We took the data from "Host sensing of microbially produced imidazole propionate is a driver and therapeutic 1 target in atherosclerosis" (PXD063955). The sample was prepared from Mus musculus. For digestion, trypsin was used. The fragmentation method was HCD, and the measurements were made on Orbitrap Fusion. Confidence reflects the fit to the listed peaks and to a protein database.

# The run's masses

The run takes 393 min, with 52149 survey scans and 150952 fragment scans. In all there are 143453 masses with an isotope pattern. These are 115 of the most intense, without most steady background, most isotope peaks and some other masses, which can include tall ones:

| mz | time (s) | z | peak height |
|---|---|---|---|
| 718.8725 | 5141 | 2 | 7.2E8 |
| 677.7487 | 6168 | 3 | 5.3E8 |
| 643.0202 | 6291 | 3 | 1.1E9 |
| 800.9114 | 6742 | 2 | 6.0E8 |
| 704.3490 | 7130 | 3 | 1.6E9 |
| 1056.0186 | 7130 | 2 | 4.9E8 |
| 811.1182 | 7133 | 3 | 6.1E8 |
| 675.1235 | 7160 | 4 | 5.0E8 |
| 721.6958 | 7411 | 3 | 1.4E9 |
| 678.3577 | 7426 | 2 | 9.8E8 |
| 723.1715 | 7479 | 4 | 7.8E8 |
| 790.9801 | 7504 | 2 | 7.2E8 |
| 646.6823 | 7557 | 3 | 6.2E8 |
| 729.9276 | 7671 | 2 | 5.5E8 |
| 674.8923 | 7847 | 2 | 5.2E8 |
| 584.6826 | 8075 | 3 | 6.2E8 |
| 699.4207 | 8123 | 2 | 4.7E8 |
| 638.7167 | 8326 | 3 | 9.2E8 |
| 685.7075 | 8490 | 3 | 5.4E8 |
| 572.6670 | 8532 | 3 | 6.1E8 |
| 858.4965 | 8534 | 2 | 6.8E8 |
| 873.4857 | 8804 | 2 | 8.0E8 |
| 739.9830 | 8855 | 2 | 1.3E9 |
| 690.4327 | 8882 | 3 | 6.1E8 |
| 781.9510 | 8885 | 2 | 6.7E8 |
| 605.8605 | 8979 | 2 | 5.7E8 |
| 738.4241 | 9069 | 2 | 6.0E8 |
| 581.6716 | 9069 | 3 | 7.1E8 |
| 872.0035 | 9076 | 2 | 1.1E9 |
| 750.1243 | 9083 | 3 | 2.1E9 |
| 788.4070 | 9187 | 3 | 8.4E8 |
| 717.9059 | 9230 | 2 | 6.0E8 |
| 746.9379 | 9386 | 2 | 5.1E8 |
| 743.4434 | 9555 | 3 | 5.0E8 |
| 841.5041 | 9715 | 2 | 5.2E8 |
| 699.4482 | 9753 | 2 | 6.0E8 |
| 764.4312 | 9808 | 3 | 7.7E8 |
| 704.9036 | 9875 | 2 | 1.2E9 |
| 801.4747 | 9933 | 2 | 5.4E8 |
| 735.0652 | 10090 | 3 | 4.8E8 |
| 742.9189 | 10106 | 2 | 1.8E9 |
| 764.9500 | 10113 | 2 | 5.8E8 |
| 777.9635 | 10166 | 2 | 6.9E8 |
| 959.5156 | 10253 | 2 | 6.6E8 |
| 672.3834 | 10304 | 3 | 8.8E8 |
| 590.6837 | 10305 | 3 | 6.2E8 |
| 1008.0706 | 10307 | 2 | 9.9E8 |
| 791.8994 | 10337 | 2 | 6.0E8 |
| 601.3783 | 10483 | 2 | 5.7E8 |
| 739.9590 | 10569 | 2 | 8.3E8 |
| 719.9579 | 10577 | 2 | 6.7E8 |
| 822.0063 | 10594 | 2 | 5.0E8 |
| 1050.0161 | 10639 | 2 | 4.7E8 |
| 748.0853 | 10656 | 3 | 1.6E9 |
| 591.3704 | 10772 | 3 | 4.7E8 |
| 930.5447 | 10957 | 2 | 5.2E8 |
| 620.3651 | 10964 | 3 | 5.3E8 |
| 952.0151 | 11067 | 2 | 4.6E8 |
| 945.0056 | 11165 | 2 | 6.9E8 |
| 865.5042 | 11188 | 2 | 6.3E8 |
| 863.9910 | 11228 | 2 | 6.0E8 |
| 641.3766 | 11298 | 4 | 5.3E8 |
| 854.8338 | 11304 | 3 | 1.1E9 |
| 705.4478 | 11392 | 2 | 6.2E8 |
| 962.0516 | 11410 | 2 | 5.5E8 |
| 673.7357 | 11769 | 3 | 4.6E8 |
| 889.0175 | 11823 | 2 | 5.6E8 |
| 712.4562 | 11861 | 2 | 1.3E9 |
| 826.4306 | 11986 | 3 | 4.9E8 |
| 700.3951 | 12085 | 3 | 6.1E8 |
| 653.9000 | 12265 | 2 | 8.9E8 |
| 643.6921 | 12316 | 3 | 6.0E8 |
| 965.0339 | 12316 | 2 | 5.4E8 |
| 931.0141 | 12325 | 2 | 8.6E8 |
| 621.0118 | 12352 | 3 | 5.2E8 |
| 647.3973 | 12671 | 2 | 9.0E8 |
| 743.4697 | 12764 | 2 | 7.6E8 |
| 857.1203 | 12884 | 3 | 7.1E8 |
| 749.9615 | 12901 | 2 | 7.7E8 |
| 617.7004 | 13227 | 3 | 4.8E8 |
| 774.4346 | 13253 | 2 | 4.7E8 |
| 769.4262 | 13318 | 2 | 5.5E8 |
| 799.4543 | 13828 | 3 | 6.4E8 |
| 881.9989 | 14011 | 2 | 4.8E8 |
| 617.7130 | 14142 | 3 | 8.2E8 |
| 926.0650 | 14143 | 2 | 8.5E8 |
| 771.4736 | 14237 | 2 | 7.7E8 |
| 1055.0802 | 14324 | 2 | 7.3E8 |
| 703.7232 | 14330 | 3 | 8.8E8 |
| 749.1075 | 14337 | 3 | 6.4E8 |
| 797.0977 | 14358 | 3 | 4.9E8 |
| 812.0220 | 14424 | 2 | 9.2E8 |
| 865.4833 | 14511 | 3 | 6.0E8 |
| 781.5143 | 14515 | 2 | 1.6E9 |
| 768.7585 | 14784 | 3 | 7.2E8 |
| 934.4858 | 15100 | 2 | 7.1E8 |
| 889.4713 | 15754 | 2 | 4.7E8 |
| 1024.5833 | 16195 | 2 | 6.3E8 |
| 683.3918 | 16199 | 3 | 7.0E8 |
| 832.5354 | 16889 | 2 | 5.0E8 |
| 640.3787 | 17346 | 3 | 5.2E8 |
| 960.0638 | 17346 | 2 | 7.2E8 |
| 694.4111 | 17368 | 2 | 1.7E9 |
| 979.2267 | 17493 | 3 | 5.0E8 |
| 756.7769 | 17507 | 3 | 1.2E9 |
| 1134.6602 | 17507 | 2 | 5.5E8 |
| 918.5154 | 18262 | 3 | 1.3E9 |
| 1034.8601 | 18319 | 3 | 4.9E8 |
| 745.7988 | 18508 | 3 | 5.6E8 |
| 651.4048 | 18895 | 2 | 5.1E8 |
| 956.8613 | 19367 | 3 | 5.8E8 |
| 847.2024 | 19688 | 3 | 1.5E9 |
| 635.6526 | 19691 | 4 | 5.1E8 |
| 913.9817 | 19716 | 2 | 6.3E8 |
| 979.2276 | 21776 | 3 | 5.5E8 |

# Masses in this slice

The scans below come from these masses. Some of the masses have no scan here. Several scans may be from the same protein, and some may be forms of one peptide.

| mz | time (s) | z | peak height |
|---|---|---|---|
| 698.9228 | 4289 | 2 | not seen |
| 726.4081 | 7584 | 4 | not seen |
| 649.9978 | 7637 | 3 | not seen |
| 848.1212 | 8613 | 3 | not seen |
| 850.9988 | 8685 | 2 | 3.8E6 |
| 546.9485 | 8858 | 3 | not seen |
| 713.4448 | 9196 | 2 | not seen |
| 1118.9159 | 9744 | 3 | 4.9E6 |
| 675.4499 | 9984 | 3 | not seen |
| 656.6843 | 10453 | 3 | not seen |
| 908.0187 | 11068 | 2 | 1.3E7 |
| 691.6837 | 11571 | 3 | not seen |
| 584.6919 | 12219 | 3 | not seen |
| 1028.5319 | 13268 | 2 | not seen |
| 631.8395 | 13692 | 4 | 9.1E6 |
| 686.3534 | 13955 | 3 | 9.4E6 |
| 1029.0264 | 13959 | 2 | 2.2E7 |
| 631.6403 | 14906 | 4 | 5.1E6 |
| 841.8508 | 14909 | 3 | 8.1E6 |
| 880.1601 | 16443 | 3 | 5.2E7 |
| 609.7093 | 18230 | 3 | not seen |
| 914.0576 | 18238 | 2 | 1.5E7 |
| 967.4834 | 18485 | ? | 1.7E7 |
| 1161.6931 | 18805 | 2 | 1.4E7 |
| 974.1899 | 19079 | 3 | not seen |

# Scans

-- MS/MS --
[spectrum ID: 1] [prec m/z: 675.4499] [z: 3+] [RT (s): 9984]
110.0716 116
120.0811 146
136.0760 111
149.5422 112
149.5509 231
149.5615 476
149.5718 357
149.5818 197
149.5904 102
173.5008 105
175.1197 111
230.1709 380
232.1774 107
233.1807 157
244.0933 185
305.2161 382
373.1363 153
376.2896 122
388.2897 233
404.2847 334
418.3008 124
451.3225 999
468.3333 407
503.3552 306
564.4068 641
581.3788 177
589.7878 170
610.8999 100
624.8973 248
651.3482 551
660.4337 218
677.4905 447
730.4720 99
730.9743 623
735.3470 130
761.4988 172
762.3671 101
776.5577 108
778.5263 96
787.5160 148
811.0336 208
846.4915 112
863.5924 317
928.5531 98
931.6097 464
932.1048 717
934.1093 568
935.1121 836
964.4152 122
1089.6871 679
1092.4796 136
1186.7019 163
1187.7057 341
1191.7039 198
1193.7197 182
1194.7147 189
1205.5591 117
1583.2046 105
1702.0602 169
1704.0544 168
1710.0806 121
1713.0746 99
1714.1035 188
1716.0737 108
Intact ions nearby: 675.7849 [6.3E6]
What each peak is:
mz,ion
451.32,y1 +K[TMTpro]
564.41,y2 +I
677.49,y3 +L
776.56,y4 +V
863.59,y5 +S
1089.69,y7 +PE
761.50,y8++ +K[TMTpro]
811.03,y9++ +V
404.28,b1 +[TMTpro]-V
503.36,b2 +V
468.33,b3++ +K[TMTpro]
581.38,b5++ +PE
624.90,b6++ +S
730.97,b8++ +VL
787.52,b9++ +I
376.29,a1
305.22,cleaved tag
Likeliest peptide: [TMTpro]-VVK[TMTpro]PESVLIK[TMTpro] (high)
Protein: Symplekin (Sympk, Q80X82)
Likely also present: [TMTpro]-MTNPAIQNDFSYYR, charge 3, m/z 675.33; its peaks: y1 175.12, b3 651.35, y5 735.35, y7 964.42, y8 1092.48, y9 1205.56

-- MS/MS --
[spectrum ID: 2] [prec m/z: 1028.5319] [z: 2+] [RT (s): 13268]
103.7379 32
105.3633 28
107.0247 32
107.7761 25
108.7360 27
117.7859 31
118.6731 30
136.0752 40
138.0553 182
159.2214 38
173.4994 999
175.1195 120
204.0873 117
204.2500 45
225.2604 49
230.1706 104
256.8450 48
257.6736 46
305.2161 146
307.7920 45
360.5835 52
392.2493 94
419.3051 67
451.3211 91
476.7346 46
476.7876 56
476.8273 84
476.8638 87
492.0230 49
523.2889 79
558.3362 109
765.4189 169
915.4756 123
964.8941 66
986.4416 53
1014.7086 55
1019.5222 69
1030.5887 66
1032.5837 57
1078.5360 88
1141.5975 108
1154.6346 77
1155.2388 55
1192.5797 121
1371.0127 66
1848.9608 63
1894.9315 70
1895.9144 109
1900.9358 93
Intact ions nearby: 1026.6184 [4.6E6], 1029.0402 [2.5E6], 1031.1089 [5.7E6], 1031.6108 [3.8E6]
What each peak is:
mz,ion
175.12,y1 +R
558.34,y5
915.48,y8 +PME
1078.54,y9 +Y
1192.58,y10 +N
392.25,b1 +[TMTpro]-S
523.29,b2 +M
765.42,b4 +LE
1141.60,b7 +VNY
1019.52,parent-H2O++
136.08,Y immonium
305.22,cleaved tag
Likeliest peptide: [TMTpro]-SMLEVNYPMENGIVR (high)
Protein: Actin-related protein 2 (Actr2, P61161)

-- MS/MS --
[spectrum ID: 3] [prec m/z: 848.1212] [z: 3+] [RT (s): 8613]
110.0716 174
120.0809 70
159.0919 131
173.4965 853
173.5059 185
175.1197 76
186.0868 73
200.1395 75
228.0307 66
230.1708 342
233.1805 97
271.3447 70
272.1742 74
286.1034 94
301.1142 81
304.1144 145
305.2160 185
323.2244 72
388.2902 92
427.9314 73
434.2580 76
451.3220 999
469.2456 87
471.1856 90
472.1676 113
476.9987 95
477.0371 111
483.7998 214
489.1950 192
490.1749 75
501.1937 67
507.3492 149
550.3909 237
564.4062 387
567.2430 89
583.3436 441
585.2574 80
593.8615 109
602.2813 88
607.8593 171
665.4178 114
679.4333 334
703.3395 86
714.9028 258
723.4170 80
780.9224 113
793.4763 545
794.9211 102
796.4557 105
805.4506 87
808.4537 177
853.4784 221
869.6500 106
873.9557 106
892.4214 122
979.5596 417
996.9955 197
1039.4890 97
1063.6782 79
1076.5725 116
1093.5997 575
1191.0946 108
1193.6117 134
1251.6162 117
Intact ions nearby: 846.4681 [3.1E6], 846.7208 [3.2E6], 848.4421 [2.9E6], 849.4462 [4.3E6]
What each peak is:
mz,ion
451.32,y1 +K[TMTpro]
550.39,y2 +V
665.42,y3 +D
796.46,y4 +M
853.48,y5 +G
483.80,b4++
607.86,b6++ +TF
714.90,b8++ +VD
794.92,b9++ +C[Carbamidomethyl]
873.96,b11++ +TG
997.00,b13++ +MD
120.08,F immonium
305.22,cleaved tag
Likeliest peptide: [TMTpro]-GK[TMTpro]GDTFVDC[Carbamidomethyl]TGMDVK[TMTpro] (high)
Protein: SHC SH2 domain-binding protein 1 (Shcbp1, Q9Z179)

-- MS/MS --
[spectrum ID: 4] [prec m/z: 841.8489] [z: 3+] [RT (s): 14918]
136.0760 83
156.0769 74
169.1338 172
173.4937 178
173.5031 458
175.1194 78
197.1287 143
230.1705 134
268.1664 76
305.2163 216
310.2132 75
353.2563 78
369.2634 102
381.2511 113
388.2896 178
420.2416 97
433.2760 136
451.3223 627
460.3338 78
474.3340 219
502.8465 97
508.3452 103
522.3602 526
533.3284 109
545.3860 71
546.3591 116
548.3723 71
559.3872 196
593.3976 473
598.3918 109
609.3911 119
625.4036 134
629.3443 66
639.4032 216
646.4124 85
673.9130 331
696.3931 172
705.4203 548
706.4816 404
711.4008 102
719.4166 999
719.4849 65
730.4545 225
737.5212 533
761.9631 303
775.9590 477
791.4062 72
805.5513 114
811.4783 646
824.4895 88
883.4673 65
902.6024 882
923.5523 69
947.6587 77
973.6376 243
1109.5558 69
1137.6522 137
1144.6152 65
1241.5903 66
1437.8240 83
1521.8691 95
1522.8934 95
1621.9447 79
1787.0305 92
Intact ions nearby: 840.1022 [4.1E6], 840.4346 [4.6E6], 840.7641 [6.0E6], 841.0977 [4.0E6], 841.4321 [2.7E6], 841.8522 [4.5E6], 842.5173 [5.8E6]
What each peak is:
mz,ion
451.32,y1 +K[TMTpro]
522.36,y2 +A
593.40,y3 +A
706.48,y4 +L
805.55,y5 +V
902.60,y6 +P
973.64,y7 +A
1787.03,y14
737.52,b1 +[TMTpro]-K[TMTpro]
369.26,b1++
947.66,b3 +PI
474.33,b3++
502.85,b4++ +G
559.39,b5++ +L
639.40,b6++ +C[Carbamidomethyl]
1437.82,b7 +C[Carbamidomethyl]
719.42,b7++
775.96,b8++ +I
1621.94,b9 +A
811.48,b9++
169.13,int. PV-CO
197.13,int. PV
268.17,int. PIG
310.21,int. PVL
381.25,int. PIGL
305.22,cleaved tag
Likeliest peptide: [TMTpro]-K[TMTpro]PIGLC[Carbamidomethyl]C[Carbamidomethyl]IAPVLAAK[TMTpro] (high)
Protein: Glutamine amidotransferase-like class 1 domain-containing protein 3, mitochondrial (Gatd3, Q9D172)

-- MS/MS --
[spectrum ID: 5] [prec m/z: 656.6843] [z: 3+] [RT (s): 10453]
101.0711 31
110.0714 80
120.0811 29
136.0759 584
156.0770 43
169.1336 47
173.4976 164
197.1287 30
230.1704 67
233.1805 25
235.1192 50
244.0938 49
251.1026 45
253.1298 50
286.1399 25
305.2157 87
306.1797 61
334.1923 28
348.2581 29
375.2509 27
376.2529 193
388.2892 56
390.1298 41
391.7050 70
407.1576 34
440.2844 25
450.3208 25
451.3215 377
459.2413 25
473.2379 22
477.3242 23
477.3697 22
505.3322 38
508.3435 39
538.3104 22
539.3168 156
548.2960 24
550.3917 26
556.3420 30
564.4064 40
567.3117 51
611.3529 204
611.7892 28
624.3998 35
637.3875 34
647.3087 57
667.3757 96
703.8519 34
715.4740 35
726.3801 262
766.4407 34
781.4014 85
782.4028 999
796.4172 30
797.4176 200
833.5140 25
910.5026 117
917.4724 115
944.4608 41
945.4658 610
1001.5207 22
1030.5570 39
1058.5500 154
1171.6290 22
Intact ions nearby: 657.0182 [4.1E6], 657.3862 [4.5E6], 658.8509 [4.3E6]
What each peak is:
mz,ion
451.32,y1 +K[TMTpro]
611.35,y2 +C[Carbamidomethyl]
306.18,y2++
726.38,y3 +D
797.42,y4 +A
910.50,y5 +L
376.25,b1 +[TMTpro]-A
539.32,b2 +Y
667.38,b3 +Q
782.40,b4 +D
945.47,b5 +Y
1058.55,b6 +I
1171.63,b7 +L
348.26,a1
917.47,a5
1030.56,a6
244.09,int. QD
407.16,int. YQD
101.07,Q immonium
136.08,Y immonium
305.22,cleaved tag
Likeliest peptide: [TMTpro]-AYQDYILADC[Carbamidomethyl]K[TMTpro] (high)
Protein: SHC SH2 domain-binding protein 1 (Shcbp1, Q9Z179)

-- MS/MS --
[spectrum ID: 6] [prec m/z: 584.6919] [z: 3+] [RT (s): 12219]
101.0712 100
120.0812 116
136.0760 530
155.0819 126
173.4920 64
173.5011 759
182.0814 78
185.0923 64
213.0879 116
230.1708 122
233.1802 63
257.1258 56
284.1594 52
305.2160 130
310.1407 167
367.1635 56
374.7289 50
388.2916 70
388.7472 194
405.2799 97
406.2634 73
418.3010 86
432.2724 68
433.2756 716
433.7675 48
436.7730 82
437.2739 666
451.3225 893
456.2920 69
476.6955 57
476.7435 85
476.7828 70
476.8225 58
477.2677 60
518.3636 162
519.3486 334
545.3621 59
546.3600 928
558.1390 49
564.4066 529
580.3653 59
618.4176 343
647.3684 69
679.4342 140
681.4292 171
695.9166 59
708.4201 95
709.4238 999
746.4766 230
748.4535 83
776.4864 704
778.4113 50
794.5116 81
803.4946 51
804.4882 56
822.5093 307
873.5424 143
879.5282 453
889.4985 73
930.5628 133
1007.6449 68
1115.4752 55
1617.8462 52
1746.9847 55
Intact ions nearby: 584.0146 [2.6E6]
What each peak is:
mz,ion
451.32,y1 +K[TMTpro]
564.41,y2 +I
679.43,y3 +D
776.49,y4 +P
388.75,y4++
873.54,y5 +P
437.27,y5++
930.56,y6 +G
433.28,b1 +[TMTpro]-Q
546.36,b2 +I
709.42,b3 +Y
822.51,b4 +I
879.53,b5 +G
405.28,a1
518.36,a2
681.43,a3
794.51,a4
155.08,int. GP
185.09,int. PD-CO
213.09,int. PD
310.14,int. PPD
367.16,int. GPPD
101.07,Q immonium
136.08,Y immonium
305.22,cleaved tag
Likeliest peptide: [TMTpro]-QIYIGPPDIK[TMTpro] (high)
Protein: Mitochondrial inner membrane m-AAA protease component AFG3L1 (Afg3l1, Q920A7)

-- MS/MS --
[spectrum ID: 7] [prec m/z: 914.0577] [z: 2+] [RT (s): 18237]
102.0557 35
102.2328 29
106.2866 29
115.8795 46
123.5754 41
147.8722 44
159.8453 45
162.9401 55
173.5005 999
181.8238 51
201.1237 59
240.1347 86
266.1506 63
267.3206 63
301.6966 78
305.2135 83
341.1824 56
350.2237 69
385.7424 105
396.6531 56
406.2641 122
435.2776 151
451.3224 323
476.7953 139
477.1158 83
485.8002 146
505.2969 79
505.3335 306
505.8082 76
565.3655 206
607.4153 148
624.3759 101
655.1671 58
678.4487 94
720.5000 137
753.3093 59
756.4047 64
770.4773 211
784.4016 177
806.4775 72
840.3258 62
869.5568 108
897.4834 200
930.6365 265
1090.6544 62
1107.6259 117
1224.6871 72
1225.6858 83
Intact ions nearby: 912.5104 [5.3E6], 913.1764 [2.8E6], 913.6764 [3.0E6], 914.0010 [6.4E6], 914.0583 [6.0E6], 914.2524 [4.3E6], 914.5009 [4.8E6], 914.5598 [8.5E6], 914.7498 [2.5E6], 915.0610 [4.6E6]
What each peak is:
mz,ion
451.32,y1 +K[TMTpro]
607.42,y3 +GV
720.50,y4 +L
930.64,y6 +PI
624.38,b3 +[TMTpro]-ATF
784.40,b4 +C[Carbamidomethyl]
897.48,b5 +L
1107.63,b7 +PI
756.40,a4
305.21,cleaved tag
Likeliest peptide: [TMTpro]-ATFC[Carbamidomethyl]LPILGVK[TMTpro] (high)
Protein: Ribosome biogenesis protein NSA2 homolog (Nsa2, Q9CR47)

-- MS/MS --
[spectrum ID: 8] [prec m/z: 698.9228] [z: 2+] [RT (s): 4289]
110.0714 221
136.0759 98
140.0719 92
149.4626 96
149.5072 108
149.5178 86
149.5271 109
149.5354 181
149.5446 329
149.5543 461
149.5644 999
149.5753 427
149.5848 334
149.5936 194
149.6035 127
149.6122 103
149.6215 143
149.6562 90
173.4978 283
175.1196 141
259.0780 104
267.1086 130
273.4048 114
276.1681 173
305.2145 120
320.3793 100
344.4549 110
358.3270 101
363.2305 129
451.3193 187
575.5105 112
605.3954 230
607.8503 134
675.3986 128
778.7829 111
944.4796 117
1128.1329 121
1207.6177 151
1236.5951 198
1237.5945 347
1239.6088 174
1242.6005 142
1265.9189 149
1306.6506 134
What each peak is: none made
Likeliest peptide: unidentified

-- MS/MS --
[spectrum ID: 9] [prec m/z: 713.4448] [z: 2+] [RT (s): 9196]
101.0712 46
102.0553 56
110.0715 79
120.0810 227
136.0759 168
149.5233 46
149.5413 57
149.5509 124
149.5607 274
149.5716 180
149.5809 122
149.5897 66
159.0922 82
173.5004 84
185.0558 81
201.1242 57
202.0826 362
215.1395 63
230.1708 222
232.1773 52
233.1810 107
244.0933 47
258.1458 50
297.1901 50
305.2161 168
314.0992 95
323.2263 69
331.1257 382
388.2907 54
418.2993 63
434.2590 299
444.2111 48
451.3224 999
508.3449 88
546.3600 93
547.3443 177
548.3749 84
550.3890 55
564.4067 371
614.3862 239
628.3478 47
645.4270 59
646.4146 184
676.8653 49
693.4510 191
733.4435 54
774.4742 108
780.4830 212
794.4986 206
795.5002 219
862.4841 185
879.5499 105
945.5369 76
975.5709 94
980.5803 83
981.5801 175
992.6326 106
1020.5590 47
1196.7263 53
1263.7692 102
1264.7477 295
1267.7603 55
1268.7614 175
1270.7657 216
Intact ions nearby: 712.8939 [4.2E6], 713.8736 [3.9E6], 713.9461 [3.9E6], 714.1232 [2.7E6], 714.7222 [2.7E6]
What each peak is:
mz,ion
451.32,y1 +K[TMTpro]
564.41,y2 +L
693.45,y3 +E
780.48,y4 +S
879.55,y5 +V
992.63,y6 +L
434.26,b1 +[TMTpro]-E
547.34,b2 +L
646.41,b3 +V
733.44,b4 +S
862.48,b5 +E
975.57,b6 +L
102.06,E immonium
305.22,cleaved tag
Likeliest peptide: [TMTpro]-ELVSELK[TMTpro] (high)
Protein: Thrombospondin-1 (Thbs1, P35441)

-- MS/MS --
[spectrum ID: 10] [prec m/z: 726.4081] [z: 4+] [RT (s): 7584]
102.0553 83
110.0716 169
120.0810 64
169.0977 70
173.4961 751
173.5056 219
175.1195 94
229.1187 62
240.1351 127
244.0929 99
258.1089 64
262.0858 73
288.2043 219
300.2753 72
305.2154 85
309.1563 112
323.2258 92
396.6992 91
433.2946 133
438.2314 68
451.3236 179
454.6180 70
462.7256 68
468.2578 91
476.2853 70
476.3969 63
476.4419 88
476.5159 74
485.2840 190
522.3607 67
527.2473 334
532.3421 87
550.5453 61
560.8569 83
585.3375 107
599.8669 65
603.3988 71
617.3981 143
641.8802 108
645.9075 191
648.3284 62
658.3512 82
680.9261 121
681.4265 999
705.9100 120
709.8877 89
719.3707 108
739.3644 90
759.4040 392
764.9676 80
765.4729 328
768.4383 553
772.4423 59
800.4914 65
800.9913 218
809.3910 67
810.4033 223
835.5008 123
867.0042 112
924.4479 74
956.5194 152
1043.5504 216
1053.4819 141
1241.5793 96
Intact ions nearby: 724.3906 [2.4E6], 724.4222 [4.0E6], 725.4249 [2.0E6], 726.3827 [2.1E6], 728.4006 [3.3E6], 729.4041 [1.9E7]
What each peak is:
mz,ion
175.12,y1 +R
485.28,y5
768.44,y8 +PSV
956.52,y10 +ST
1043.55,y11 +S
433.29,b2++ +[TMTpro]-QK[TMTpro]
532.34,b4++ +PT
560.86,b5++ +G
617.40,b6++ +I
645.91,b7++ +G
681.43,b8++ +A
765.47,b10++ +PA
800.99,b11++ +A
468.26,y5-NH3
240.14,int. APA
305.22,cleaved tag
Likeliest peptide: [TMTpro]-QK[TMTpro]PTGIGAPAAC[Carbamidomethyl]VSSTPSVPAAAR (high)
Protein: Symplekin (Sympk, Q80X82)

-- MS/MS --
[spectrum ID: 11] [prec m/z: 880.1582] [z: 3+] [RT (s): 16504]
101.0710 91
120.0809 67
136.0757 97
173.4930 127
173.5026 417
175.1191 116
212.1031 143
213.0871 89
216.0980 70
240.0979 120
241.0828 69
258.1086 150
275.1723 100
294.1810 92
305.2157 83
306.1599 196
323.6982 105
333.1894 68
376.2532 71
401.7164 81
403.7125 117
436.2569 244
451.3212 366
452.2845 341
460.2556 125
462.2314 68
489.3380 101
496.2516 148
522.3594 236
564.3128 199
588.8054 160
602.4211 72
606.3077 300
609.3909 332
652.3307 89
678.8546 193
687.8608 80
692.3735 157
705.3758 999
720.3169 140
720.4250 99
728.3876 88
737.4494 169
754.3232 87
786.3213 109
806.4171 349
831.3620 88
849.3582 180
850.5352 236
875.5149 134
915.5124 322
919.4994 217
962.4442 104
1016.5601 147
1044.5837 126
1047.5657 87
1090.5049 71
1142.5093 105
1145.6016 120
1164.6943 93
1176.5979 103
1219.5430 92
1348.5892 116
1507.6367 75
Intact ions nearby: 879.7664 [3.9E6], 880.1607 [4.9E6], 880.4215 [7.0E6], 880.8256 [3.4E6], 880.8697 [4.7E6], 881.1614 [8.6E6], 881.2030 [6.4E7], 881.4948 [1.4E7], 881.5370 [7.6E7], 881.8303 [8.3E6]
What each peak is:
mz,ion
451.32,y1 +K[TMTpro]
522.36,y2 +A
609.39,y3 +S
737.45,y4 +Q
850.54,y5 +L
1164.69,y8 +SQV
606.31,b3 +[TMTpro]-GED
705.38,b4 +V
915.51,b6 +PL
1016.56,b7 +T
1145.60,b8 +E
720.43,y4-NH3
101.07,Q immonium
305.22,cleaved tag
Likeliest peptide: [TMTpro]-GEDVPLTEQTVSQVLQSAK[TMTpro] picked at isotope +1 (fairly high)
Protein: Coatomer subunit zeta-1 (Copz1, P61924)

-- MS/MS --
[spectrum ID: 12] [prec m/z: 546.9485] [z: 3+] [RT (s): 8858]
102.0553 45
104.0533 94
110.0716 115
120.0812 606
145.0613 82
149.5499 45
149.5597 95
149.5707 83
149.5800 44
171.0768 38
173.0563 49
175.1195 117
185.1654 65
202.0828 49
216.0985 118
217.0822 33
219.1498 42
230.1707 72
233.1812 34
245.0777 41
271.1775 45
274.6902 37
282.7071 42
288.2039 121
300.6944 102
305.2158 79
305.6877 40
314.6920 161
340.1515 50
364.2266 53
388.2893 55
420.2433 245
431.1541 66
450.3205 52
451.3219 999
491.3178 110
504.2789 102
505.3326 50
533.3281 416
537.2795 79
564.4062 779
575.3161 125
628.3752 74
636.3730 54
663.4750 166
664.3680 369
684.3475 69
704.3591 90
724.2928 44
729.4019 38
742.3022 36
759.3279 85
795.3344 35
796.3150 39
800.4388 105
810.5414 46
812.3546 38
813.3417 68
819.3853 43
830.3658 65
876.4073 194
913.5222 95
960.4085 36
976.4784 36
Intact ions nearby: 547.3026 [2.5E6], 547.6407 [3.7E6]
What each peak is:
mz,ion
175.12,y1 +R
288.20,y2 +L
504.28,y4 +SE
575.32,y5 +A
704.36,y6 +E
819.39,y7 +D
876.41,y8 +G
420.24,b1 +[TMTpro]-D
533.33,b2 +L
664.37,b3 +M
271.18,y2-NH3
505.33,a2
636.37,a3
102.06,E immonium
104.05,M immonium
305.22,cleaved tag
Likeliest peptide: [TMTpro]-DLMVGDEASELR (high)
Protein: Actin-related protein 2 (Actr2, P61161)

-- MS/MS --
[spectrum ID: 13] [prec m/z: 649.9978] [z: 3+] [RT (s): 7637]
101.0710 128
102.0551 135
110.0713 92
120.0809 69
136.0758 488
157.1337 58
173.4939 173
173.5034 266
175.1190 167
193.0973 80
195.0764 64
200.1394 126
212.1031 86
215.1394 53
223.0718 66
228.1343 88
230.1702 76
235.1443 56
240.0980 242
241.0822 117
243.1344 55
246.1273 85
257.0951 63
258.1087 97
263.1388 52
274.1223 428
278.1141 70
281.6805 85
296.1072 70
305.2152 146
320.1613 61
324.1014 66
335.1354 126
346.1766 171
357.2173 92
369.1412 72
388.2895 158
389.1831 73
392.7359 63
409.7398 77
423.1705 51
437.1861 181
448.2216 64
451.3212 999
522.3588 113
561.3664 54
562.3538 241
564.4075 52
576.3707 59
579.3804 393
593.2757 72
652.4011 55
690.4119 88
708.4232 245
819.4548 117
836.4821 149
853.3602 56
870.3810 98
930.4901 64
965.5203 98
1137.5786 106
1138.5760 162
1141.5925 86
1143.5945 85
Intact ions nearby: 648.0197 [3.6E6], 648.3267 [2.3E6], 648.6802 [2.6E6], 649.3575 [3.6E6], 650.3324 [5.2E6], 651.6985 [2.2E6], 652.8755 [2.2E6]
What each peak is:
mz,ion
451.32,y1 +K[TMTpro]
579.38,y2 +Q
708.42,y3 +E
836.48,y4 +Q
965.52,y5 +E
274.12,b2 +LC[Carbamidomethyl]
437.19,b3 +Y
593.28,b5 +VG
870.38,b7 +YN
561.37,y2-H2O
562.35,y2-NH3
281.68,y2-NH3++
690.41,y3-H2O
819.45,y4-NH3
409.74,y4-H2O++
853.36,b7-NH3
246.13,a2
200.14,int. NI-CO
215.14,int. IE-CO
228.13,int. NI
235.14,int. YV-CO
240.10,int. EQ-H2O
243.13,int. IE
258.11,int. EQ
263.14,int. YV
278.11,int. YN
296.11,int. C[Carbamidomethyl]Y-CO
320.16,int. YVG
324.10,int. C[Carbamidomethyl]Y
335.14,int. GYN
423.17,int. C[Carbamidomethyl]YV
448.22,int. GYNI
101.07,Q immonium
102.06,E immonium
136.08,Y immonium
305.22,cleaved tag
Likeliest peptide: LC[Carbamidomethyl]YVGYNIEQEQK[TMTpro] (high)
Protein: Actin-related protein 2 (Actr2, P61161)

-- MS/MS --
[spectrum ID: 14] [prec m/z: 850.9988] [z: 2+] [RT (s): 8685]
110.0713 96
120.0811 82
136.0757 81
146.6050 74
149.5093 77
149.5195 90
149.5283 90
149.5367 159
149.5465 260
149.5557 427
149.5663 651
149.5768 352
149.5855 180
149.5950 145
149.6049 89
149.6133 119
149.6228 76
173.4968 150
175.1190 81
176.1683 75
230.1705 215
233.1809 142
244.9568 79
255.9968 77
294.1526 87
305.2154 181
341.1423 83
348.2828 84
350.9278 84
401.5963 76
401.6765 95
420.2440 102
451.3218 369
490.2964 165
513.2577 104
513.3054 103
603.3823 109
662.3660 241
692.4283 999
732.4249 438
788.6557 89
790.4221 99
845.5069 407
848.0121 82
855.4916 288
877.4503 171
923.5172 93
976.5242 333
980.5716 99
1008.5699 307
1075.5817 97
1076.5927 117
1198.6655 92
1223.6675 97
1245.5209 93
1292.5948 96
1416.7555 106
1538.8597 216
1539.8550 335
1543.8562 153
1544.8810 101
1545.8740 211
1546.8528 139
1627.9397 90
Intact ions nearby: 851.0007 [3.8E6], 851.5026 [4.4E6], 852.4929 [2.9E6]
What each peak is:
mz,ion
451.32,y1 +K[TMTpro]
692.43,y4 +PGS
855.49,y5 +Y
490.30,b3 +[TMTpro]-GAG
603.38,b4 +I
732.42,b5 +E
845.51,b6 +I
1008.57,b7 +Y
980.57,a7
136.08,Y immonium
305.22,cleaved tag
Likeliest peptide: [TMTpro]-GAGIEIYPGSK[TMTpro] picked at isotope +1 (high)
Protein: SHC SH2 domain-binding protein 1 (Shcbp1, Q9Z179)

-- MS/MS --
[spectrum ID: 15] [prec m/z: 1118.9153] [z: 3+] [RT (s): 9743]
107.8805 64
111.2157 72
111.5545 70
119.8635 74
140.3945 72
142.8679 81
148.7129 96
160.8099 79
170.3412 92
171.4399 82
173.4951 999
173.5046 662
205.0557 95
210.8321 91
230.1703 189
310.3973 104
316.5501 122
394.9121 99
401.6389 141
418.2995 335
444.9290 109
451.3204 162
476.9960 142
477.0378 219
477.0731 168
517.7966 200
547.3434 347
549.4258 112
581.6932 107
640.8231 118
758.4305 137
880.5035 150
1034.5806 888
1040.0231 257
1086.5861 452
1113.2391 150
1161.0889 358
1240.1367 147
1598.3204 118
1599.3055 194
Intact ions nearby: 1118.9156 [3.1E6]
What each peak is:
mz,ion
451.32,y1 +K[TMTpro]
880.50,y6
1034.58,y8 +PG
517.80,y8++
418.30,b1 +[TMTpro]-L
547.34,b2 +E
758.43,b4 +PN
1040.02,b13++
1161.09,b15++ +LE
1113.24,parent-NH3+++
Likeliest peptide: [TMTpro]-LEPNLGEDDEDK[TMTpro]DLEPGPSGTSK[TMTpro] (fairly high)
Protein: Symplekin (Sympk, Q80X82)

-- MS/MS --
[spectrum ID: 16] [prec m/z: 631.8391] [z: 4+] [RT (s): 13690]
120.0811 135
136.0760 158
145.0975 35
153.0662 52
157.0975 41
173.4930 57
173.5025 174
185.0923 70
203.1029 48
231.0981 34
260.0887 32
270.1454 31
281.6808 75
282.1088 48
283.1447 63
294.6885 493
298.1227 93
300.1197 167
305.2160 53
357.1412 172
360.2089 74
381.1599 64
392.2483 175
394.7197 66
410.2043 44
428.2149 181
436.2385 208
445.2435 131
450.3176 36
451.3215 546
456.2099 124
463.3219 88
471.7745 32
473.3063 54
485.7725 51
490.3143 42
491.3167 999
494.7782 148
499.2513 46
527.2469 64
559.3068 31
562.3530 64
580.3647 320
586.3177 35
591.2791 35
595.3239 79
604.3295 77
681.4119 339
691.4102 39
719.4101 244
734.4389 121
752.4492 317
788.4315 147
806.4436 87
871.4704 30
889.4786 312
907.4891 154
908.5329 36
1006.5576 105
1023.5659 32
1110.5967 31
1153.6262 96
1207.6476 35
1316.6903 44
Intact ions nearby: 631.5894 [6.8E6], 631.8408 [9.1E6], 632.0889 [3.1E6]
What each peak is:
mz,ion
451.32,y1 +K[TMTpro]
580.36,y2 +E
681.41,y3 +T
752.45,y4 +A
908.53,y6 +GV
1023.57,y7 +D
1110.60,y8 +S
1207.65,y9 +P
604.33,y9++
392.25,b1 +[TMTpro]-S
491.32,b2 +V
719.41,b4 +PM
806.44,b5 +S
907.49,b6 +T
1006.56,b7 +V
1153.63,b8 +F
1316.69,b9 +Y
562.35,y2-H2O
281.68,y2-H2O++
734.44,y4-H2O
595.32,y9-H2O++
473.31,b2-H2O
788.43,b5-H2O
889.48,b6-H2O
463.32,a2
691.41,a4
157.10,int. GV
185.09,int. PS
203.10,int. TE-CO
231.10,int. TE
260.09,int. SDG
282.11,int. PSD-H2O
300.12,int. PSD
357.14,int. PSDG
456.21,int. PSDGV
527.25,int. PSDGVA
120.08,F immonium
136.08,Y immonium
305.22,cleaved tag
Likeliest peptide: [TMTpro]-SVPMSTVFYPSDGVATEK[TMTpro] picked at isotope +1 (fairly high)
Protein: Transketolase (Tkt, P40142)

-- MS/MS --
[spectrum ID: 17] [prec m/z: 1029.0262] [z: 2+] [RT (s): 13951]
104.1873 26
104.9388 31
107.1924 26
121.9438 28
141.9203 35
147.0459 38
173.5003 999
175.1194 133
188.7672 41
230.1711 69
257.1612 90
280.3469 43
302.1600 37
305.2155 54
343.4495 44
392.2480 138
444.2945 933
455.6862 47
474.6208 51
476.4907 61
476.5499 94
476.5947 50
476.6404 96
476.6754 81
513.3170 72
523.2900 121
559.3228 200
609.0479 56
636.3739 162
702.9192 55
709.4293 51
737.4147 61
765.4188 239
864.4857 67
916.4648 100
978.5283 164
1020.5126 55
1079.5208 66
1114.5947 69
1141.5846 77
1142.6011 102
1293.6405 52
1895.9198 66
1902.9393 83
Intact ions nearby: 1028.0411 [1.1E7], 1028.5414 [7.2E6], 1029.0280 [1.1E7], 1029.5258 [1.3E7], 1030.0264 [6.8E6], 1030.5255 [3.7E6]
Against scan 2, this peptide measures about 0.99 Da heavier. Recurring here: scan 2's b1, b2, b4, b7 and y1. Shifted by that mass: scan 2's y5 to 559.32, y8 to 916.46, y9 to 1079.52.
What each peak is:
mz,ion
175.12,y1 +R
444.29,y4 +GIV
559.32,y5 +N[Deamidated]
916.46,y8 +PME
1079.52,y9 +Y
392.25,b1 +[TMTpro]-S
523.29,b2 +M
636.37,b3 +L
765.42,b4 +E
864.49,b5 +V
978.53,b6 +N
1141.58,b7 +Y
257.16,y2-NH3
1020.51,parent-NH3++
305.22,cleaved tag
Likeliest peptide: [TMTpro]-SMLEVNYPMEN[Deamidated]GIVR (high)
Protein: Actin-related protein 2 (Actr2, P61161)

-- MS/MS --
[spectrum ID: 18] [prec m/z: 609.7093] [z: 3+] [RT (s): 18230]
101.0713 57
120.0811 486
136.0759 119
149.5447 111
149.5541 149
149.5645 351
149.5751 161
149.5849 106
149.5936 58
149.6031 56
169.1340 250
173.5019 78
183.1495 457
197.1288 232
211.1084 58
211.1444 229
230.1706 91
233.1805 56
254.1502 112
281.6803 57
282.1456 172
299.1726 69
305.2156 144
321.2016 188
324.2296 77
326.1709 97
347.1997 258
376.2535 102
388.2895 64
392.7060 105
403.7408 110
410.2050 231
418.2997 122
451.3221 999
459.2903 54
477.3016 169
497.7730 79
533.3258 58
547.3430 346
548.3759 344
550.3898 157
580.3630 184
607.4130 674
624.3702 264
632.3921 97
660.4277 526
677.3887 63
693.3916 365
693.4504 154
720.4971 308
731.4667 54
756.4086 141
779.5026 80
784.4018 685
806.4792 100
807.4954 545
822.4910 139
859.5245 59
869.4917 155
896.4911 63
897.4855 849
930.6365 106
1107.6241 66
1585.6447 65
The same neutral mass as scan 7, in a different charge state and at about the same time. Recurring here: that scan's b3, b4, b5, b7, y1, y3, y4 and y6.
What each peak is:
mz,ion
451.32,y1 +K[TMTpro]
550.39,y2 +V
607.41,y3 +G
720.50,y4 +L
930.64,y6 +PI
376.25,b1 +[TMTpro]-A
477.30,b2 +T
624.37,b3 +F
784.40,b4 +C[Carbamidomethyl]
897.49,b5 +L
1107.62,b7 +PI
459.29,b2-H2O
756.41,a4
869.49,a5
324.23,int. LPI
120.08,F immonium
305.22,cleaved tag
Likeliest peptide: [TMTpro]-ATFC[Carbamidomethyl]LPILGVK[TMTpro] (high)
Protein: Ribosome biogenesis protein NSA2 homolog (Nsa2, Q9CR47)

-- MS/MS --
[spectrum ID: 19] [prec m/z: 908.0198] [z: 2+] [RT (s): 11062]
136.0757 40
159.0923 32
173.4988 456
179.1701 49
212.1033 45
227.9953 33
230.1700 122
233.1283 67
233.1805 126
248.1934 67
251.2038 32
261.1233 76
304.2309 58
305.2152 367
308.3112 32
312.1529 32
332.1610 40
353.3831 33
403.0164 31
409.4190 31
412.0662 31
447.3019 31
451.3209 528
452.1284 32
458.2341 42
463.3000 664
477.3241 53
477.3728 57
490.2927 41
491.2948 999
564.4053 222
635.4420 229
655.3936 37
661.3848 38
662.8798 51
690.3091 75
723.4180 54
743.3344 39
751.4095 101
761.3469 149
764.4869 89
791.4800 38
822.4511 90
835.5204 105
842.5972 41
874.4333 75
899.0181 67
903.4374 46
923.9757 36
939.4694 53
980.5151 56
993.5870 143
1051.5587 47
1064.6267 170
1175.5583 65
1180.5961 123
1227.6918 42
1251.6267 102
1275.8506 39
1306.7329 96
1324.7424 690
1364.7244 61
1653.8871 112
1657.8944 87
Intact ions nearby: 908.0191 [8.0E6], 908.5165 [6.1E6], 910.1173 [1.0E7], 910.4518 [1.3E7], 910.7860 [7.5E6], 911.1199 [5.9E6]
What each peak is:
mz,ion
451.32,y1 +K[TMTpro]
564.41,y2 +I
635.44,y3 +A
764.49,y4 +E
835.52,y5 +A
993.59,y7 +GT
1064.63,y8 +A
1227.69,y9 +Y
1324.74,y10 +P
662.88,y10++
491.29,b1 +[TMTpro]-W
751.41,b3 +PY
822.45,b4 +A
980.52,b6 +GT
1051.56,b7 +A
1180.60,b8 +E
1251.63,b9 +A
1364.72,b10 +I
1306.73,y10-H2O
463.30,a1
723.42,a3
899.02,parent-H2O++
233.13,int. PY-CO
261.12,int. PY
332.16,int. PYA
136.08,Y immonium
159.09,W immonium
305.22,cleaved tag
Likeliest peptide: [TMTpro]-WPYAGTAEAIK[TMTpro] (high)
Protein: Glutamine amidotransferase-like class 1 domain-containing protein 3, mitochondrial (Gatd3, Q9D172)

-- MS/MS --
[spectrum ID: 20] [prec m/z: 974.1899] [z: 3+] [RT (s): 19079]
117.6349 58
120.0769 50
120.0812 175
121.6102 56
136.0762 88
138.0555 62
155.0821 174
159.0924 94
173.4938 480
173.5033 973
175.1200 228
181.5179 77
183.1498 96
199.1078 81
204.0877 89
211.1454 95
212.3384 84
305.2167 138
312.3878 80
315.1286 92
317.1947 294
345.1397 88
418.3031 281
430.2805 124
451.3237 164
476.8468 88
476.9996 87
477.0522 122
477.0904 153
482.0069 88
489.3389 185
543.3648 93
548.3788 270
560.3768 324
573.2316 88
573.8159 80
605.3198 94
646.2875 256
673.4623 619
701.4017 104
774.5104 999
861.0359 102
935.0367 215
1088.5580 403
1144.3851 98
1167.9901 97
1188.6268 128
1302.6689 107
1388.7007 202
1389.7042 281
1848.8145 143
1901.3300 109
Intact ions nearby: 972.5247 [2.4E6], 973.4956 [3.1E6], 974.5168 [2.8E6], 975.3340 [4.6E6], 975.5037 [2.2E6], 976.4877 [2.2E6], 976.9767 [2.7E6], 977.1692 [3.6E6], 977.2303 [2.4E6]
What each peak is:
mz,ion
175.12,y1 +R
317.19,y3 +AA
430.28,y4 +I
543.36,y5 +L
1088.56,y10
1388.70,y13 +SNV
418.30,b1 +[TMTpro]-L
489.34,b2 +A
560.38,b3 +A
673.46,b4 +L
774.51,b5 +T
155.08,int. PG
199.11,int. TP
120.08,F immonium
305.22,cleaved tag
1389.70,y13 M+1
Likeliest peptide: [TMTpro]-LAALTPGFTGADISNVC[Carbamidomethyl]NEAALIAAR (fairly high)
Protein: Mitochondrial inner membrane m-AAA protease component AFG3L1 (Afg3l1, Q920A7)

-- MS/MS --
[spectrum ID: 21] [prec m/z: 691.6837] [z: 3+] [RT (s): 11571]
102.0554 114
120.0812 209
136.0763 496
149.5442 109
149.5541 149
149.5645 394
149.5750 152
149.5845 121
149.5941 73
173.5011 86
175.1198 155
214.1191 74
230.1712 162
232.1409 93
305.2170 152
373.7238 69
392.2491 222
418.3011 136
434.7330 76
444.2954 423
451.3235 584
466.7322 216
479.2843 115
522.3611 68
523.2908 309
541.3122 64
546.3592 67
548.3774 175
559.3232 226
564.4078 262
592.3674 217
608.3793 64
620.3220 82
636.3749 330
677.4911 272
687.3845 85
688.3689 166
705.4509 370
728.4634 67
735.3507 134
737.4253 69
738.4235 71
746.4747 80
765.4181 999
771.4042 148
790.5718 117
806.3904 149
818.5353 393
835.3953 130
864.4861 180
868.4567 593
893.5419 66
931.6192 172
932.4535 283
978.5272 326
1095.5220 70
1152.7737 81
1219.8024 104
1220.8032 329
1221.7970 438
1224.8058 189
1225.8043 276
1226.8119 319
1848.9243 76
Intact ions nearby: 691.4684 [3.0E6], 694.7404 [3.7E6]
Relative to scan 17, the neutral mass is about 15.99 Da heavier. The peaks in common include that scan's b2, b3, b4, b5, b6, y1, y4 and y5. Shifted by that mass: that scan's y8 to 932.45, y9 to 1095.52.
What each peak is:
mz,ion
175.12,y1 +R
444.30,y4 +GIV
559.32,y5 +N[Deamidated]
688.37,y6 +E
835.40,y7 +M[Oxidation]
932.45,y8 +P
466.73,y8++
1095.52,y9 +Y
392.25,b1 +[TMTpro]-S
523.29,b2 +M
636.37,b3 +L
765.42,b4 +E
864.49,b5 +V
978.53,b6 +N
771.40,y7-CH4SO
868.46,y8-CH4SO
434.73,y8-CH4SO++
608.38,a3
737.43,a4
102.06,E immonium
136.08,Y immonium
305.22,cleaved tag
Likeliest peptide: [TMTpro]-SMLEVNYPM[Oxidation]EN[Deamidated]GIVR (high)
Protein: Actin-related protein 2 (Actr2, P61161)

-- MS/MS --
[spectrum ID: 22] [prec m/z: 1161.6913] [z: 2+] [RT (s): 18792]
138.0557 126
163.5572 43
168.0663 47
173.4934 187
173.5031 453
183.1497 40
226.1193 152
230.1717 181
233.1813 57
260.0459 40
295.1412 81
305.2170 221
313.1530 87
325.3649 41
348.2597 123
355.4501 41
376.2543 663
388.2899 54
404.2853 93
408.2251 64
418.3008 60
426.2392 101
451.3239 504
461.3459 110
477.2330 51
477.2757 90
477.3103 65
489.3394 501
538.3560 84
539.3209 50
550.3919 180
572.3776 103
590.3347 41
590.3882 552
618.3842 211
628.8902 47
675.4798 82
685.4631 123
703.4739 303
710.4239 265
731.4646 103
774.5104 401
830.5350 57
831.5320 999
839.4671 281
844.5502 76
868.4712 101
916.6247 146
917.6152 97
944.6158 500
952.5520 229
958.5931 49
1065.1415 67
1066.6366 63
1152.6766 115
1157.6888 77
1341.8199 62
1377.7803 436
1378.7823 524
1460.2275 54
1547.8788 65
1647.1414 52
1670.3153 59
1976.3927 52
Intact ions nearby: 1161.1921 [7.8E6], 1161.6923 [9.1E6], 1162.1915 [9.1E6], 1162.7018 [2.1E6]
What each peak is:
mz,ion
451.32,y1 +K[TMTpro]
550.39,y2 +V
710.42,y3 +C[Carbamidomethyl]
839.47,y4 +E
952.55,y5 +I
1152.68,y7 +SI
1377.78,y9 +PQ
1547.88,y11 +GI
376.25,b1 +[TMTpro]-A
489.34,b2 +I
590.39,b3 +T
703.47,b4 +I
774.51,b5 +A
831.53,b6 +G
944.62,b7 +I
572.38,b3-H2O
685.46,b4-H2O
348.26,a1
461.35,a2
675.48,a4
916.62,a7
226.12,int. PQ
295.14,int. PQS-H2O
313.15,int. PQS
426.24,int. IPQS
539.32,int. PQSII
305.22,cleaved tag
1378.78,y9 M+1
Likeliest peptide: [TMTpro]-AITIAGIPQSIIEC[Carbamidomethyl]VK[TMTpro] picked at isotope +1 (fairly high)
Protein: Poly(rC)-binding protein 2 (Pcbp2, Q61990)
Likely also present: [TMTpro]-VVDLLNQAALITNDSK[TMTpro], charge 2, m/z 1161.68; its peaks: y2 538.36, b3 618.38, b4 731.46, b5 844.55, y5 868.47, b6 958.59, b8 1157.69, b10 1341.82

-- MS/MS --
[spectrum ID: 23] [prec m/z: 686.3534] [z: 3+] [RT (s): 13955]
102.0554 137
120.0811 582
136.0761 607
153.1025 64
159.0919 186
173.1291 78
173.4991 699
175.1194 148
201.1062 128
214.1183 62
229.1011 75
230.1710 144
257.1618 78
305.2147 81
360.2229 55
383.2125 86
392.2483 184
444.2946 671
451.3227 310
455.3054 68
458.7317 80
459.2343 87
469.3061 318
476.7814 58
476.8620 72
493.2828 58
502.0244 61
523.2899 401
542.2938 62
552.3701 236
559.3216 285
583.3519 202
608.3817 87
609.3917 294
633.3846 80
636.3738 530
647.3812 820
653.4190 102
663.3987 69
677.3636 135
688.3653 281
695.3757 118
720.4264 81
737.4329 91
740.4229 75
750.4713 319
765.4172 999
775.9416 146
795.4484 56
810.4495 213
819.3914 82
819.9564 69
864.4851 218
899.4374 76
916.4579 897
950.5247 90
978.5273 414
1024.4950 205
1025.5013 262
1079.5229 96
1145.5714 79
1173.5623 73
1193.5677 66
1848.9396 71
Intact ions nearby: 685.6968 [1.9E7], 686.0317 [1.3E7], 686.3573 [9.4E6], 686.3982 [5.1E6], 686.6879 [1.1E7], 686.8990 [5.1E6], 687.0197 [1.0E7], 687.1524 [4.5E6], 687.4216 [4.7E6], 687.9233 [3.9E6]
Same neutral mass as scan 17, at another charge and at about the same time. The peaks in common include scan 17's b4, b5, b6, y1, y4, y5, y8 and y9.
What each peak is:
mz,ion
175.12,y1 +R
444.29,y4 +GIV
559.32,y5 +N[Deamidated]
688.37,y6 +E
916.46,y8 +PM
458.73,y8++
1079.52,y9 +Y
1193.57,y10 +N
392.25,b1 +[TMTpro]-S
523.29,b2 +M
636.37,b3 +L
765.42,b4 +E
864.49,b5 +V
978.53,b6 +N
257.16,y2-NH3
542.29,y5-NH3
899.44,y8-NH3
608.38,a3
201.11,int. PM-CO
214.12,int. VN
229.10,int. PM
102.06,E immonium
136.08,Y immonium
305.21,cleaved tag
459.23,y8++ M+1
Likeliest peptide: [TMTpro]-SMLEVNYPMEN[Deamidated]GIVR (high)
Protein: Actin-related protein 2 (Actr2, P61161)

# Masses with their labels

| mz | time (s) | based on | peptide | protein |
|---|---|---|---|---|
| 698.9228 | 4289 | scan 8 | unlabelled | - |
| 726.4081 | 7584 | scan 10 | [TMTpro]-QK[TMTpro]PTGIGAPAAC[Carbamidomethyl]VSSTPSVPAAAR | Sympk |
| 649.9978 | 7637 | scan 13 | LC[Carbamidomethyl]YVGYNIEQEQK[TMTpro] | Actr2 |
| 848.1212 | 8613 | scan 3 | [TMTpro]-GK[TMTpro]GDTFVDC[Carbamidomethyl]TGMDVK[TMTpro] | Shcbp1 |
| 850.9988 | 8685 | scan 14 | [TMTpro]-GAGIEIYPGSK[TMTpro] picked at isotope +1 | Shcbp1 |
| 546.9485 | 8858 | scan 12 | [TMTpro]-DLMVGDEASELR | Actr2 |
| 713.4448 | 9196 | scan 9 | [TMTpro]-ELVSELK[TMTpro] | Thbs1 |
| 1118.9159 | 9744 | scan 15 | [TMTpro]-LEPNLGEDDEDK[TMTpro]DLEPGPSGTSK[TMTpro] | Sympk |
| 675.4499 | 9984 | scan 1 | [TMTpro]-VVK[TMTpro]PESVLIK[TMTpro] | Sympk |
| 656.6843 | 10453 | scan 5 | [TMTpro]-AYQDYILADC[Carbamidomethyl]K[TMTpro] | Shcbp1 |
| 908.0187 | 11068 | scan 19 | [TMTpro]-WPYAGTAEAIK[TMTpro] | Gatd3 |
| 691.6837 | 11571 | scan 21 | [TMTpro]-SMLEVNYPM[Oxidation]EN[Deamidated]GIVR | Actr2 |
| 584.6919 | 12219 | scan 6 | [TMTpro]-QIYIGPPDIK[TMTpro] | Afg3l1 |
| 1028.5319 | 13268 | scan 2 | [TMTpro]-SMLEVNYPMENGIVR | Actr2 |
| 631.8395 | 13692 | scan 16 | [TMTpro]-SVPMSTVFYPSDGVATEK[TMTpro] picked at isotope +1 | Tkt |
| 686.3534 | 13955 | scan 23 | [TMTpro]-SMLEVNYPMEN[Deamidated]GIVR | Actr2 |
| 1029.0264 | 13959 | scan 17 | [TMTpro]-SMLEVNYPMEN[Deamidated]GIVR | Actr2 |
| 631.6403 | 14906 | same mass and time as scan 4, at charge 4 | [TMTpro]-K[TMTpro]PIGLC[Carbamidomethyl]C[Carbamidomethyl]IAPVLAAK[TMTpro] | Gatd3 |
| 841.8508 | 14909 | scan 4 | [TMTpro]-K[TMTpro]PIGLC[Carbamidomethyl]C[Carbamidomethyl]IAPVLAAK[TMTpro] | Gatd3 |
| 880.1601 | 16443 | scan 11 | [TMTpro]-GEDVPLTEQTVSQVLQSAK[TMTpro] picked at isotope +1 | Copz1 |
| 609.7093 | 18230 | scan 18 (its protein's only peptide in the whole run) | [TMTpro]-ATFC[Carbamidomethyl]LPILGVK[TMTpro] | Nsa2 (rests on one peptide) |
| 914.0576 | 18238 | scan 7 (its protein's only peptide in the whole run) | [TMTpro]-ATFC[Carbamidomethyl]LPILGVK[TMTpro] | Nsa2 (rests on one peptide) |
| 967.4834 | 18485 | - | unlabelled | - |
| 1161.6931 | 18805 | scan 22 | [TMTpro]-AITIAGIPQSIIEC[Carbamidomethyl]VK[TMTpro] picked at isotope +1 | Pcbp2 |
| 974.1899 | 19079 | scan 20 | [TMTpro]-LAALTPGFTGADISNVC[Carbamidomethyl]NEAALIAAR | Afg3l1 |

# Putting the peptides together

- Scans 1, 10 and 15: 3 peptides of Symplekin (Sympk, Q80X82). These scans cover residues 362-384, 481-490 and 1173-1196 of its 1288 residues.
- Scans 2, 12, 13, 17, 21 and 23: 3 peptides of Actin-related protein 2 (Actr2, P61161). These scans cover residues 54-80 and 220-232 of its 394 residues.
- Scans 3, 5 and 14: 3 peptides of SHC SH2 domain-binding protein 1 (Shcbp1, Q9Z179). These scans cover residues 84-94, 418-432 and 489-499 of its 668 residues.
- Scans 4 and 19: 2 peptides of Glutamine amidotransferase-like class 1 domain-containing protein 3, mitochondrial (Gatd3, Q9D172). These scans cover residues 169-183 and 202-212 of its 266 residues.
- Scans 6 and 20: 2 peptides of Mitochondrial inner membrane m-AAA protease component AFG3L1 (Afg3l1, Q920A7). These scans cover residues 464-473 and 501-526 of its 789 residues.